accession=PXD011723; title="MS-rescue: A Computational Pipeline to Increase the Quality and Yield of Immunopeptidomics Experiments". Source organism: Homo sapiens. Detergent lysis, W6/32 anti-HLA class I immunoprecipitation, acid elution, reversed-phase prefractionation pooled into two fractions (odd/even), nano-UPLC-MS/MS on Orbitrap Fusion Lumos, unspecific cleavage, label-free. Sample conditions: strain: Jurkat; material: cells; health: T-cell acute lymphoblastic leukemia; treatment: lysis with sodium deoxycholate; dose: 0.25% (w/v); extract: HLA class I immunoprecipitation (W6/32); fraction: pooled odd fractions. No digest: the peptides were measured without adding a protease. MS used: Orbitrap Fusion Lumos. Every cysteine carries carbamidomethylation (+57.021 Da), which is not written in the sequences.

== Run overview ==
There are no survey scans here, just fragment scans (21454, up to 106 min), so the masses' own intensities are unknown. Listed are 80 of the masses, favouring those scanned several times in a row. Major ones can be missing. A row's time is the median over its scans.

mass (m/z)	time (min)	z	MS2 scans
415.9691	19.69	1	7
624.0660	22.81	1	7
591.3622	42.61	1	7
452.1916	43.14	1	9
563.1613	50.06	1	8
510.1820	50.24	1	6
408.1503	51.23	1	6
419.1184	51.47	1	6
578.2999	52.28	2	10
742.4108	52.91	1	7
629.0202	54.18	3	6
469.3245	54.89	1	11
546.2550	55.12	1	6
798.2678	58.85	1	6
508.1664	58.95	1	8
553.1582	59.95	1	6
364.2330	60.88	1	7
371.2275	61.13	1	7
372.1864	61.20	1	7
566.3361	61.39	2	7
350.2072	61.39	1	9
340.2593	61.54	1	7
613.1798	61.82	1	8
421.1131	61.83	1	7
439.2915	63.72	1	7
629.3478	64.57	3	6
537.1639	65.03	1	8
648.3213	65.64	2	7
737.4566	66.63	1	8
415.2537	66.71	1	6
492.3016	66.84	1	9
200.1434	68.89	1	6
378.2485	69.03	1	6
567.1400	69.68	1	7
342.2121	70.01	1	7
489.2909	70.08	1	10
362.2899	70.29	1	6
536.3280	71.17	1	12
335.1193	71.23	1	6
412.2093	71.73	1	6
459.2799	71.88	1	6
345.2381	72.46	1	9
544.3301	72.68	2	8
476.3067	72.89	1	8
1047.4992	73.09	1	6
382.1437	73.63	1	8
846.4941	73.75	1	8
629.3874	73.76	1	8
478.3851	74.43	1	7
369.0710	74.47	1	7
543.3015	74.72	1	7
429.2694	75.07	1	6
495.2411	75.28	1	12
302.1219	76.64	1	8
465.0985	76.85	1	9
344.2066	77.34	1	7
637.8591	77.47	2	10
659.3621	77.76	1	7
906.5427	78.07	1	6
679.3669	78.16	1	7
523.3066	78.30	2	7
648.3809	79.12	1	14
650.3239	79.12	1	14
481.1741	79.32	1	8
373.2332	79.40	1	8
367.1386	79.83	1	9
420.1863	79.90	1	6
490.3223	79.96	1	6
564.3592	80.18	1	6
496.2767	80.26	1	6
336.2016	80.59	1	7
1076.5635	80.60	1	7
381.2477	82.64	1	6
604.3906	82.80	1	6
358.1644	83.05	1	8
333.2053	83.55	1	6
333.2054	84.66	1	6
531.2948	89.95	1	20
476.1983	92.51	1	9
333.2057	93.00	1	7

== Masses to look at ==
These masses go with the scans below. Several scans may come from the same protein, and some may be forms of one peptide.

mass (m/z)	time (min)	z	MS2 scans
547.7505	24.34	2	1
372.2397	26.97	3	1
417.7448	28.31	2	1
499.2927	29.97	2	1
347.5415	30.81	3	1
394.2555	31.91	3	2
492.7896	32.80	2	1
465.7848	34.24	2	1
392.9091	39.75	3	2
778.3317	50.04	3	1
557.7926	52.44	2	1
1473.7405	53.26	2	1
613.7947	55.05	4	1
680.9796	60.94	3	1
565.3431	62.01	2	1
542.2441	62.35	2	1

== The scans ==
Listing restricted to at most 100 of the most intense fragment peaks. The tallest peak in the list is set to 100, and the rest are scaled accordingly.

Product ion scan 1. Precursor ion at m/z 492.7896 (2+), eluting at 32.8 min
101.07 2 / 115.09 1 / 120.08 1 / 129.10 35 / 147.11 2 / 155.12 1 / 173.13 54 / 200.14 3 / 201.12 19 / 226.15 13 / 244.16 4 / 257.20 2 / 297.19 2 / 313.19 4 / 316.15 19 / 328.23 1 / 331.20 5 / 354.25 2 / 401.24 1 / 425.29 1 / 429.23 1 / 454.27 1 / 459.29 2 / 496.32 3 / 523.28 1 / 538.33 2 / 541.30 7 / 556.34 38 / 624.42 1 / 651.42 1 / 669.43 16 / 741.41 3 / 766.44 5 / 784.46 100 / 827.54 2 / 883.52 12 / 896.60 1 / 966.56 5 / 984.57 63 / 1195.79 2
Call: TVDLPKSPK
Chance of being right: 99%
Assigned peaks: 129.10 = y1-H2O, 147.11 = y1, 173.13 = a2, 201.12 = b2, 226.15 = y2-H2O, 244.16 = y2, 313.19 = y3-H2O, 316.15 = b3, 331.20 = y3, 401.24 = a4, 429.23 = b4, 454.27 = internal DLPK, 459.29 = y4, 538.33 = y5-H2O, 556.34 = y5, 651.42 = y6-H2O, 669.43 = y6, 741.41 = b7, 766.44 = y7-H2O, 784.46 = y7, 883.52 = y8, 984.57 = parent

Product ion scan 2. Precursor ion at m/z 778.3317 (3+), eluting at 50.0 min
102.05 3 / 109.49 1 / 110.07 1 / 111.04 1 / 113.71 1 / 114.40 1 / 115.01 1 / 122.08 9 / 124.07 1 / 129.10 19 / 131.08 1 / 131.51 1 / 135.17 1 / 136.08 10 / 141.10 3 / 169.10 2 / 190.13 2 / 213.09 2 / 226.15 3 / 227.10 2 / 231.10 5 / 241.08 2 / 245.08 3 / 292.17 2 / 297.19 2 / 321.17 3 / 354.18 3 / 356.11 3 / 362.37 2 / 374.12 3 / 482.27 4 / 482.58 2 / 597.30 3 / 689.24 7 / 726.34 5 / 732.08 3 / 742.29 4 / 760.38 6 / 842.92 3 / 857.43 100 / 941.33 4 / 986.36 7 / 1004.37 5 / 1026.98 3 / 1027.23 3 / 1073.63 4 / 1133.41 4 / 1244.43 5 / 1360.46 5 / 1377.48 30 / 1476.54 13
Call: EEDKEEDEEEDVPGQAKDEL
Chance of being right: 90%
Assigned peaks: 102.05 = a1, 231.10 = a2, 241.08 = b2-H2O, 245.08 = internal ED, 354.18 = internal PGQA, 356.11 = b3-H2O, 374.12 = b3, 482.27 = internal PGQAK, 597.30 = internal PGQAKD, 689.24 = b11^2, 742.29 = b6-H2O, 760.38 = y7, 857.43 = y8, 986.36 = b8-H2O, 1004.37 = b8, 1133.41 = b9, 1244.43 = b10-H2O, 1360.46 = b11-NH3, 1377.48 = b11, 1476.54 = b12

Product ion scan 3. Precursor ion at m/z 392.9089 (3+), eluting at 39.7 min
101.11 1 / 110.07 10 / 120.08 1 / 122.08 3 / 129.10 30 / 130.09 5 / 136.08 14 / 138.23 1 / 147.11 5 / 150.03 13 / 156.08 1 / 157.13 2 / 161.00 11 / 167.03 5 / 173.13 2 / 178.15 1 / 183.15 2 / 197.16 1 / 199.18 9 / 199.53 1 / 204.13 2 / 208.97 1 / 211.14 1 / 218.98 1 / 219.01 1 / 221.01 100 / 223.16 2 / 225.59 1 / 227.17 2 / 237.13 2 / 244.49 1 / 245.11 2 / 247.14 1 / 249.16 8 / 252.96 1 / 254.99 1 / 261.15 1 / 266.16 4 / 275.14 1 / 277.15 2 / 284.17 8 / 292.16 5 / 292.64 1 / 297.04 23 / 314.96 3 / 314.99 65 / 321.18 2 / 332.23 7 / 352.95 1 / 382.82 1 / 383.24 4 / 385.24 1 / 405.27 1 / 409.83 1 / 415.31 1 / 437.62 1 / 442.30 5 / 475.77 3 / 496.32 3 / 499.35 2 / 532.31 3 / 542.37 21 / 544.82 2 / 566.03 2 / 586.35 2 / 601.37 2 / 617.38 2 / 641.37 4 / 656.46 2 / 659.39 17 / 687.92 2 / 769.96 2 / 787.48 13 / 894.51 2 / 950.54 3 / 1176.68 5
Call: LLYKYIVHK
Chance of being right: 99%
Assigned peaks: 101.11 = Imm-K, 110.07 = Imm-H, 129.10 = y1-H2O, 130.09 = y1-NH3, 136.08 = Imm-Y, 147.11 = y1, 199.18 = a2, 227.17 = b2, 266.16 = y2-H2O, 284.17 = y2, 383.24 = y3, 475.77 = y7^2, 496.32 = y4, 532.31 = y8^2, 659.39 = y5, 787.48 = y6, 950.54 = y7

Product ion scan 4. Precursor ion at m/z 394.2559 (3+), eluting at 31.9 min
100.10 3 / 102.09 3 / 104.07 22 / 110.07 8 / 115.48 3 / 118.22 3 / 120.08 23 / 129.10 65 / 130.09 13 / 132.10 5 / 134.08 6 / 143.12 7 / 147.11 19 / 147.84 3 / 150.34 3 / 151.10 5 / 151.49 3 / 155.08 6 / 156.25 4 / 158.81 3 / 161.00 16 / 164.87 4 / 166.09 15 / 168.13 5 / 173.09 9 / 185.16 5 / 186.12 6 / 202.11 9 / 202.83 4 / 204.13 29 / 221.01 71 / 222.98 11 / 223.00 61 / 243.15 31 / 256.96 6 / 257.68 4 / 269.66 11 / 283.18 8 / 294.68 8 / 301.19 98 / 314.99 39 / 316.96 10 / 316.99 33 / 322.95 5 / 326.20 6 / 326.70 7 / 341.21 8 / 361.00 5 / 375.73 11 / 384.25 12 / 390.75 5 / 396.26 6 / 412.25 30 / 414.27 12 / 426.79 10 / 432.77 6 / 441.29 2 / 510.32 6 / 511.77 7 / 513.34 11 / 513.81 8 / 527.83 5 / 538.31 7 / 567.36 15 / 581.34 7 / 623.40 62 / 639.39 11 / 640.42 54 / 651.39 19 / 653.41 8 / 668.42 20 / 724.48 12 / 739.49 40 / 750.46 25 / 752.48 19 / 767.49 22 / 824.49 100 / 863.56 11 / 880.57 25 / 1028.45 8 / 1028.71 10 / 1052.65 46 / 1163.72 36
Call: KTALKTILHR
Chance of being right: 90%
Assigned peaks: 110.07 = Imm-H, 151.10 = b3^2, 283.18 = b3-H2O, 301.19 = b3, 375.73 = y6-NH3^2, 384.25 = y6^2, 396.26 = b4-H2O, 414.27 = b4, 639.39 = y5, 750.46 = y6-NH3, 767.49 = y6, 880.57 = y7, 1052.65 = y9

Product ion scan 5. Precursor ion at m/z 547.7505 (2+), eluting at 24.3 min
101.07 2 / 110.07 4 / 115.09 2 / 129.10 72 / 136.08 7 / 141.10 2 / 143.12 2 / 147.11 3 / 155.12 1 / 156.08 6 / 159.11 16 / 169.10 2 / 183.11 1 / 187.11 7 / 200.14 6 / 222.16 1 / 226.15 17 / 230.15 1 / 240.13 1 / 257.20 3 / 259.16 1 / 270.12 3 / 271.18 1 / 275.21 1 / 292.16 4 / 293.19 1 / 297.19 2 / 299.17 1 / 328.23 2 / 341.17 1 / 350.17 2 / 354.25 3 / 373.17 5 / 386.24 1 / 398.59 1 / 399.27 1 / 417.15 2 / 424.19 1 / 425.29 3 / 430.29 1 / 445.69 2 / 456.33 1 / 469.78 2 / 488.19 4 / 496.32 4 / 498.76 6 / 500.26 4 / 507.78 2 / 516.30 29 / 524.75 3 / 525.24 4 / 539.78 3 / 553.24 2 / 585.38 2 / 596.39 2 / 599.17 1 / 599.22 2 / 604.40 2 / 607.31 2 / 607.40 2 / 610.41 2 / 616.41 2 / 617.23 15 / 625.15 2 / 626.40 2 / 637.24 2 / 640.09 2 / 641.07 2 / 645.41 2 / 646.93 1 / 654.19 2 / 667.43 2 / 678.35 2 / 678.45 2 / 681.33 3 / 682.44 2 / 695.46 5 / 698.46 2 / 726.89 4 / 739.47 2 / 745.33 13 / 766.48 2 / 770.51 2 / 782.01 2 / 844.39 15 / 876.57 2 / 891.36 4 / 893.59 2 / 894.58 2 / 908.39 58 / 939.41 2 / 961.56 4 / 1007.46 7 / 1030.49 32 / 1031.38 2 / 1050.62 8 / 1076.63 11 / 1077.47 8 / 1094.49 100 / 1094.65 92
Call: SVYKEAM(+15.99)NH
Chance of being right: 99%
Assigned peaks: 110.07 = Imm-H, 136.08 = Imm-Y, 156.08 = y1, 159.11 = a2, 169.10 = b2-H2O, 187.11 = b2, 270.12 = y2, 341.17 = y6-CH4SO^2, 350.17 = b3, 373.17 = y6^2, 417.15 = y3, 424.19 = y4-CH4SO, 445.69 = y7-H2O^2, 488.19 = y4, 553.24 = y5-CH4SO, 599.22 = y5-H2O, 607.31 = b5, 617.23 = y5, 678.35 = b6, 681.33 = y6-CH4SO, 745.33 = y6, 844.39 = y7-CH4SO, 891.36 = y7-NH3, 908.39 = y7, 939.41 = b8, 1007.46 = y8, 1094.49 = parent

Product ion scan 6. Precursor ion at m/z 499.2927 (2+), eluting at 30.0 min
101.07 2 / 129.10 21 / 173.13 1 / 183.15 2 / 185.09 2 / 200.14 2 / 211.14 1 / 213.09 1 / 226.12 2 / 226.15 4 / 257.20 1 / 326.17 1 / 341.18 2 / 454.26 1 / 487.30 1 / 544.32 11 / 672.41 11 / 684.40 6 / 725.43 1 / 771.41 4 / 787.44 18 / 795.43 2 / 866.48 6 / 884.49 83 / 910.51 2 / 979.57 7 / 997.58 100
Call: LPDKGAQRL
Chance of being right: 99%
Assigned peaks: 101.07 = Imm-Q, 183.15 = a2, 185.09 = internal PD-CO, 211.14 = b2, 213.09 = internal PD, 326.17 = b3, 341.18 = internal PDK, 454.26 = b4, 487.30 = y4, 544.32 = y5, 672.41 = y6, 787.44 = y7, 866.48 = b8, 884.49 = y8, 997.58 = parent

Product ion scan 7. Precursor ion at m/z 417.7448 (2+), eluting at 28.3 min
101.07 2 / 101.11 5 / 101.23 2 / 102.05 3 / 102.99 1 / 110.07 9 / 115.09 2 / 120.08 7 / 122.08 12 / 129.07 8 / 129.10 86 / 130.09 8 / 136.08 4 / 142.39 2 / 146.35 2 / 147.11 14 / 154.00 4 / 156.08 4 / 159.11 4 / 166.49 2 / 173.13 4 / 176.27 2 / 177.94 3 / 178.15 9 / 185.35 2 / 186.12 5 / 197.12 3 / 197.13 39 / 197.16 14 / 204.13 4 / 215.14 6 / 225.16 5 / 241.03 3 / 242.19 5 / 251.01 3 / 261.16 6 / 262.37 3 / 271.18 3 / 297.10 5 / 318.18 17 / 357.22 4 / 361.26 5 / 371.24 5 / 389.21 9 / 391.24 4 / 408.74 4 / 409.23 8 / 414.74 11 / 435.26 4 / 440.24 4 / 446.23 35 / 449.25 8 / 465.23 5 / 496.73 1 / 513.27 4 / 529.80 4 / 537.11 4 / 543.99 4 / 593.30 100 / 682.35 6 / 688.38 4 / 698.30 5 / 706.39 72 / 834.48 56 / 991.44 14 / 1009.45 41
Call: KLFGAGGGK
Chance of being right: 99%
Assigned peaks: 101.07 = internal GA-CO, 101.11 = a1, 120.08 = Imm-F, 129.07 = internal GA, 129.10 = y1-H2O, 130.09 = y1-NH3, 147.11 = y1, 186.12 = y2-H2O, 204.13 = y2, 225.16 = b2-NH3, 242.19 = b2, 261.16 = y3, 318.18 = y4, 361.26 = a3, 371.24 = b3-H2O, 389.21 = y5, 408.74 = parent-H2O^2, 409.23 = parent-NH3^2, 446.23 = y6, 593.30 = y7, 688.38 = b8, 706.39 = y8, 834.48 = parent

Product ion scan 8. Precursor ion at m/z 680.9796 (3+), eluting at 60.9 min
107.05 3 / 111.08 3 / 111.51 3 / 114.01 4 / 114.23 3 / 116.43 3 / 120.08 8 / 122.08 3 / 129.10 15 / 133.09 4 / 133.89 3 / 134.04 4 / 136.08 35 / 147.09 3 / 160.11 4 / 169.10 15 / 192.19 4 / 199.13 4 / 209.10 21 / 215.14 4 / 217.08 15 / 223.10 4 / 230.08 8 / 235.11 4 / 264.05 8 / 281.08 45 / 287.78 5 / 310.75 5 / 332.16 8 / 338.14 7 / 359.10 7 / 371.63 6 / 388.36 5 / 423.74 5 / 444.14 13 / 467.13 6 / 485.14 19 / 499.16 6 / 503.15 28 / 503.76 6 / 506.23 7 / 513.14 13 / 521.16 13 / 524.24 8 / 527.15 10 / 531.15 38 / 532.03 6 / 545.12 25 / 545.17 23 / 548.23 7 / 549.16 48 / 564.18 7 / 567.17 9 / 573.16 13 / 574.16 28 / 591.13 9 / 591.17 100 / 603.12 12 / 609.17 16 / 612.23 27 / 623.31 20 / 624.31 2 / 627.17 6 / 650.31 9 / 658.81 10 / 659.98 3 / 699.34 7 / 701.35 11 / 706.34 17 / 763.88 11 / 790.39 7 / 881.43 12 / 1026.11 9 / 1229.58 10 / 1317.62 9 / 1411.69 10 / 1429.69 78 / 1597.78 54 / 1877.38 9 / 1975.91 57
Call: AHESVVKSEDFSLPAYM(+15.99)D
Chance of being right: 99%
Assigned peaks: 120.08 = Imm-F, 134.04 = y1, 136.08 = Imm-Y, 209.10 = b2, 217.08 = y2-CH4SO, 281.08 = y2, 332.16 = internal PAY, 338.14 = b3, 444.14 = y3, 506.23 = b5-H2O, 524.24 = b5, 548.23 = y5-CH4SO, 612.23 = y5, 623.31 = b6, 658.81 = b12^2, 706.34 = b13-H2O^2, 763.88 = b14^2, 790.39 = b15-H2O^2, 1229.58 = b11, 1411.69 = b13-H2O, 1429.69 = b13, 1597.78 = b15

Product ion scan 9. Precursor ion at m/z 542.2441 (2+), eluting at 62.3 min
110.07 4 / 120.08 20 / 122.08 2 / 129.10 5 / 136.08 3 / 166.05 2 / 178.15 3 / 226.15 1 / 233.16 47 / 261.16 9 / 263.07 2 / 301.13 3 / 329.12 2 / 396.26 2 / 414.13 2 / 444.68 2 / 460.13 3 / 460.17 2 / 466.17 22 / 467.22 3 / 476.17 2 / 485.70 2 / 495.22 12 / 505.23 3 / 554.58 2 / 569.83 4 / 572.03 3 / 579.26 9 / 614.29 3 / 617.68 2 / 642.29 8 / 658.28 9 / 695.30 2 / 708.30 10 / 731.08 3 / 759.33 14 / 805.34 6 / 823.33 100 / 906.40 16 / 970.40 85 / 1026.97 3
Call: IFDEIHYM(+15.99)
Chance of being right: 99%
Assigned peaks: 110.07 = Imm-H, 120.08 = Imm-F, 136.08 = Imm-Y, 166.05 = y1, 233.16 = a2, 261.16 = b2, 301.13 = internal HY, 329.12 = y2, 466.17 = y3, 485.70 = y7^2, 495.22 = internal DEIH, 505.23 = b4, 579.26 = y4, 708.30 = y5, 759.33 = y6-CH4SO, 823.33 = y6, 906.40 = y7-CH4SO, 970.40 = y7

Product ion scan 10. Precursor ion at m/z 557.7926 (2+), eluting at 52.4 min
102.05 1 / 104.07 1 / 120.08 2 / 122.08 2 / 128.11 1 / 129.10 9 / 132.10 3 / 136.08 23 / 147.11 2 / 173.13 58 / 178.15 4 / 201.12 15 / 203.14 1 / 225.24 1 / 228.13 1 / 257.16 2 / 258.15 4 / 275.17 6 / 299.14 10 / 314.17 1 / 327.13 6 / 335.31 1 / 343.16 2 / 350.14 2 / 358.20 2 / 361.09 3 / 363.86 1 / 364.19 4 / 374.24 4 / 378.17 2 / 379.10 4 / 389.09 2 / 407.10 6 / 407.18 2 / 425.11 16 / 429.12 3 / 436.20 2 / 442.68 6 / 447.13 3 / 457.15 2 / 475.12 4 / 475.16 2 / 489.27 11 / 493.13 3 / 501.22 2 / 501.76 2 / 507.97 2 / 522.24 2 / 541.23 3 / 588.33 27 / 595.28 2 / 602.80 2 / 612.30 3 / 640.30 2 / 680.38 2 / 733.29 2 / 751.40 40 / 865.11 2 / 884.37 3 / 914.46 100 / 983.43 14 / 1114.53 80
Call: SIYYVDVQK
Chance of being right: 99%
Assigned peaks: 129.10 = y1-H2O, 136.08 = Imm-Y, 147.11 = y1, 173.13 = a2, 201.12 = b2, 228.13 = internal VQ, 257.16 = y2-H2O, 258.15 = y2-NH3, 275.17 = y2, 299.14 = internal YY-CO, 314.17 = internal VDV, 327.13 = internal YY, 343.16 = internal DVQ, 364.19 = b3, 374.24 = y3, 378.17 = internal YVD, 489.27 = y4, 541.23 = internal YYVD, 588.33 = y5, 751.40 = y6, 914.46 = y7

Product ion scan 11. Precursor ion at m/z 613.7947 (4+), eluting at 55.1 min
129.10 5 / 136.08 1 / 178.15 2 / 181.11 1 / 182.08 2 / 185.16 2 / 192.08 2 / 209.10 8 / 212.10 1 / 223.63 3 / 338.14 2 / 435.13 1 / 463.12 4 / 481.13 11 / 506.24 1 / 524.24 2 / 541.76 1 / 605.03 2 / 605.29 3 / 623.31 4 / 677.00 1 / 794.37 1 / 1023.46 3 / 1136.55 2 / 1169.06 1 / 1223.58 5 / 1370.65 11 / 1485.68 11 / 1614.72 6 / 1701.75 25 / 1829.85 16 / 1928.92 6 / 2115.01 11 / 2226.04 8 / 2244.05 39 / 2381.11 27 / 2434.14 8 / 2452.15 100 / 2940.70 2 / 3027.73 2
Compared with scan 8, the neutral mass is about 411.23 Da heavier. Shared peaks include scan 8's b2, b3, b5 and b6. Moved by the same mass: scan 8's y5 to 1023.46 (y8 here).
Call: AHESVVKSEDFSLPAYMDRRD
Chance of being right: 99%
Assigned peaks: 136.08 = Imm-Y, 181.11 = a2, 209.10 = b2, 223.63 = y3^2, 338.14 = b3, 506.24 = b5-H2O, 524.24 = b5, 541.76 = b10^2, 623.31 = b6, 794.37 = y20^3, 1023.46 = y8, 1136.55 = y9, 1223.58 = y10, 1370.65 = y11, 1485.68 = y12, 1614.72 = y13, 1701.75 = y14, 1829.85 = y15, 1928.92 = y16, 2115.01 = y18, 2226.04 = y19-H2O, 2244.05 = y19, 2381.11 = y20, 2452.15 = parent

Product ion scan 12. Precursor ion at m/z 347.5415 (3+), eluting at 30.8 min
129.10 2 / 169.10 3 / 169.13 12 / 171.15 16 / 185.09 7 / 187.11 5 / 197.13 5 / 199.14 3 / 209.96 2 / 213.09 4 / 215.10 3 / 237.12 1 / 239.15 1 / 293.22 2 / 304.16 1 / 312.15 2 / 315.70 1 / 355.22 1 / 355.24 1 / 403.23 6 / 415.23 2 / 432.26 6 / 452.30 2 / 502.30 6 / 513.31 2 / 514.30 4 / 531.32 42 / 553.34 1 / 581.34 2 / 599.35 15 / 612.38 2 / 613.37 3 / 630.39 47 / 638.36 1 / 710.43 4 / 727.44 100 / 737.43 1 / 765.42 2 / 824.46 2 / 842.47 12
Call: VVDPVVREK
Chance of being right: 99%
Assigned peaks: 129.10 = y1-H2O, 169.13 = internal PV-CO, 171.15 = a2, 185.09 = internal DP-CO, 187.11 = internal VD-CO, 197.13 = internal PV, 199.14 = b2, 213.09 = internal DP, 215.10 = internal VD, 312.15 = internal VDP, 315.70 = y5^2, 355.22 = y6-H2O^2, 355.24 = internal VVR, 415.23 = y3-NH3, 432.26 = y3, 452.30 = internal PVVR, 513.31 = y4-H2O, 514.30 = y4-NH3, 531.32 = y4, 581.34 = internal PVVRE, 612.38 = y5-H2O, 613.37 = y5-NH3, 630.39 = y5, 727.44 = y6, 824.46 = y7-H2O, 842.47 = y7

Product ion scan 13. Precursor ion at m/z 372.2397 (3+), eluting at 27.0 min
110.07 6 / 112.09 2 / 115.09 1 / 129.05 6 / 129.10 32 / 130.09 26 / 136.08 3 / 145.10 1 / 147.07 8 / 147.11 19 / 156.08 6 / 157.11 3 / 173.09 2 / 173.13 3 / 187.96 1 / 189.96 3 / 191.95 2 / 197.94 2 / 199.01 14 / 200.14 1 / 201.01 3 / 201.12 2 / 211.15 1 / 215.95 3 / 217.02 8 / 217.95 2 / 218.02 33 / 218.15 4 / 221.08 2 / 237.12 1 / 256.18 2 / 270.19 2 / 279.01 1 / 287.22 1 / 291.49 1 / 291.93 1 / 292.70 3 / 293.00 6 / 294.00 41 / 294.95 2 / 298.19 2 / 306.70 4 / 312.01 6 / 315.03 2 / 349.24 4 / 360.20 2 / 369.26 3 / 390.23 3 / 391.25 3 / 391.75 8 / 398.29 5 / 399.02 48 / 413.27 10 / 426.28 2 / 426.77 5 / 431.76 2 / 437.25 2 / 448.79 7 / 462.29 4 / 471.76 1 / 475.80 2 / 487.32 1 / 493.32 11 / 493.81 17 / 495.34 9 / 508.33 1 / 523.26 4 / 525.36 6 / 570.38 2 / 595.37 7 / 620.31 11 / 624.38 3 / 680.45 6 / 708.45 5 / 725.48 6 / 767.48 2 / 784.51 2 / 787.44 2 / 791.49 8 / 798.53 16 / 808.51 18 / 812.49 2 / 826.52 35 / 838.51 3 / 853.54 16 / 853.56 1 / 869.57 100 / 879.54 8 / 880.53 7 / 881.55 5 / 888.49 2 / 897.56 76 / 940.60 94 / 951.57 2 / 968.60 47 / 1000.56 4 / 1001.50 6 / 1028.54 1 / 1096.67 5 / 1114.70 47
Call: RVIRSITAAK
Chance of being right: 99%
Assigned peaks: 112.09 = Imm-R-NH3, 129.10 = y1-H2O, 130.09 = y1-NH3, 145.10 = y3^2, 147.11 = y1, 200.14 = y2-H2O, 201.12 = y2-NH3, 218.15 = y2, 256.18 = b2, 298.19 = b5-NH3^2, 306.70 = b5^2, 369.26 = b3, 390.23 = y4, 475.80 = b9-H2O^2, 508.33 = b4-NH3, 525.36 = b4, 595.37 = b5-NH3, 708.45 = b6-NH3, 725.48 = b6, 798.53 = a7, 808.51 = b7-H2O, 826.52 = b7, 869.57 = a8, 879.54 = b8-H2O, 880.53 = b8-NH3, 897.56 = b8, 940.60 = a9, 951.57 = b9-NH3, 968.60 = b9, 1114.70 = parent

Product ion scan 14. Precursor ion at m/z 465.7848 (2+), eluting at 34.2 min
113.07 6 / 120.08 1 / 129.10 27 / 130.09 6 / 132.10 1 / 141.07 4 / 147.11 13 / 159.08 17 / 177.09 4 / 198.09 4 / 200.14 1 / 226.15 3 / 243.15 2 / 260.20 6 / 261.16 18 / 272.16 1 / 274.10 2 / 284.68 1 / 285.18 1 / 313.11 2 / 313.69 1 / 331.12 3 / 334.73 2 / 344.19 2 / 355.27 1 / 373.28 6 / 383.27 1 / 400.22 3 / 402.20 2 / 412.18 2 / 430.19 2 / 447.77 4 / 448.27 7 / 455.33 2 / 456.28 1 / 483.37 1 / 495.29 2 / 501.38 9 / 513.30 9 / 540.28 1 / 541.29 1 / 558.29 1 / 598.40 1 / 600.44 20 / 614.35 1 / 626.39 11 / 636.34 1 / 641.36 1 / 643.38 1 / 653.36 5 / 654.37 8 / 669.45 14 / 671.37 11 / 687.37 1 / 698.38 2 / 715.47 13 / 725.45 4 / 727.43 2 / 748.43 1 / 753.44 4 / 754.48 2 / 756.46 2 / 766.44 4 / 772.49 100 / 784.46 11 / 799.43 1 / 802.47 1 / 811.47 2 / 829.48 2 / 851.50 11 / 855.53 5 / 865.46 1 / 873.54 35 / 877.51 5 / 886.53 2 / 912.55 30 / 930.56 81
Call: GTGDVKLLK
Chance of being right: 99%
Assigned peaks: 129.10 = y1-H2O, 130.09 = y1-NH3, 141.07 = b2-H2O, 147.11 = y1, 159.08 = b2, 198.09 = b3-H2O, 260.20 = y2, 274.10 = internal TGD, 313.11 = b4-H2O, 331.12 = b4, 355.27 = y3-H2O, 373.28 = y3, 400.22 = internal GDVK, 402.20 = a5, 412.18 = b5-H2O, 430.19 = b5, 456.28 = internal DVKL, 483.37 = y4-H2O, 501.38 = y4, 540.28 = b6-H2O, 558.29 = b6, 600.44 = y5, 643.38 = a7, 653.36 = b7-H2O, 671.37 = b7, 715.47 = y6, 754.48 = y7-H2O, 756.46 = a8, 766.44 = b8-H2O, 772.49 = y7, 784.46 = b8, 855.53 = y8-H2O, 873.54 = y8, 930.56 = parent

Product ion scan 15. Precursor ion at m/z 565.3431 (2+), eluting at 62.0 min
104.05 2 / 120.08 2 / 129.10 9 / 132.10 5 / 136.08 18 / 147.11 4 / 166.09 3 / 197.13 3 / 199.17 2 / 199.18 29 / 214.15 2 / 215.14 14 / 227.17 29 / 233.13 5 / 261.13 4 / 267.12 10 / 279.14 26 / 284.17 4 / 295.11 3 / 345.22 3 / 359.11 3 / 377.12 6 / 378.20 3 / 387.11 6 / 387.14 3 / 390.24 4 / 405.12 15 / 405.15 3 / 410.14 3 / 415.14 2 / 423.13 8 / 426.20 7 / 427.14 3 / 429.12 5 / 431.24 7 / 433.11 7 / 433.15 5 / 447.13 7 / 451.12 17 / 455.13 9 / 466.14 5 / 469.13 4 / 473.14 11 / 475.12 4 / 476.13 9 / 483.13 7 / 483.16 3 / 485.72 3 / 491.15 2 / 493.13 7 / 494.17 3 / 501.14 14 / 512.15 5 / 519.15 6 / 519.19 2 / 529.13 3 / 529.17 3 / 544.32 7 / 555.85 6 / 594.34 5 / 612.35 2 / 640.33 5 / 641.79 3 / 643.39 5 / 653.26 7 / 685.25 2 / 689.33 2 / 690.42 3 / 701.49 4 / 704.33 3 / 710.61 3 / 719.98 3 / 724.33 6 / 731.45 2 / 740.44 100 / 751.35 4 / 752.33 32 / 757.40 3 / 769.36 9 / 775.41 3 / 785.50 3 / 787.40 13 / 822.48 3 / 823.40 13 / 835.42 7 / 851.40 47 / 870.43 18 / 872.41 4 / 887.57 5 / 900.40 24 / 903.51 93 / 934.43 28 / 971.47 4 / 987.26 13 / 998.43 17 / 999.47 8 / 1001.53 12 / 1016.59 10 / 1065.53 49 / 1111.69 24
Call: ILYPVIFHK
Chance of being right: 99%
Assigned peaks: 120.08 = Imm-F, 129.10 = y1-H2O, 136.08 = Imm-Y, 147.11 = y1, 199.18 = a2, 227.17 = b2, 284.17 = y2, 390.24 = b3, 431.24 = y3, 544.32 = y4, 594.34 = internal PVIFH, 643.39 = y5, 740.44 = y6, 903.51 = y7, 1016.59 = y8

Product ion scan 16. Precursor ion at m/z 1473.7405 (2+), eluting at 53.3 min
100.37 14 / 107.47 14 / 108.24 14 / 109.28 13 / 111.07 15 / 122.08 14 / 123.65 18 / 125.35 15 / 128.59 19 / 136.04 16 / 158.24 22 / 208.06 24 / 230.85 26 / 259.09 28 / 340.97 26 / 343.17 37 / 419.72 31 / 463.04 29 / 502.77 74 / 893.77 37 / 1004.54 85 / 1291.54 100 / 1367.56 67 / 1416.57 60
Call: unknown

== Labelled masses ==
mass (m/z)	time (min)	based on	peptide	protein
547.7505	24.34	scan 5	SVYKEAM(+15.99)NH	DHFR (or a close relative)
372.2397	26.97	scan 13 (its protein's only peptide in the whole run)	RVIRSITAAK	BRIX1 (rests on one peptide)
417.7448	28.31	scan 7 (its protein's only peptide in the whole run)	KLFGAGGGK	CHMP4B (rests on one peptide)
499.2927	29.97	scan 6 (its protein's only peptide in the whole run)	LPDKGAQRL	IL16 (rests on one peptide)
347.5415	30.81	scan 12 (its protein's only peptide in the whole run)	VVDPVVREK	HDAC9 (rests on one peptide)
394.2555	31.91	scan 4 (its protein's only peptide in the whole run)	KTALKTILHR	OR10D3 (rests on one peptide)
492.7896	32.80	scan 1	TVDLPKSPK	THEMIS
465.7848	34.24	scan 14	GTGDVKLLK	RANBP1
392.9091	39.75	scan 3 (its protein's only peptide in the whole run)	LLYKYIVHK	DYNC1LI2 (rests on one peptide)
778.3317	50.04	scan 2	EEDKEEDEEEDVPGQAKDEL	CALR
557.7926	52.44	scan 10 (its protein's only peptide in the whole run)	SIYYVDVQK	SHKBP1 (rests on one peptide)
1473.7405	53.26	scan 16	not assigned	-
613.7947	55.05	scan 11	AHESVVKSEDFSLPAYMDRRD	COX4I1
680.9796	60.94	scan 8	AHESVVKSEDFSLPAYM(+15.99)D	COX4I1
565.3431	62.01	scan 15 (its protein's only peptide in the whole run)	ILYPVIFHK	SNAPC3 (rests on one peptide)
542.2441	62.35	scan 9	IFDEIHYM(+15.99)	MTREX

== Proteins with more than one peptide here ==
- Scans 8 and 11: 2 peptides of Cytochrome c oxidase subunit 4 isoform 1, mitochondrial (COX4I1, P13073). These scans cover residues 23-43 of its 169 residues.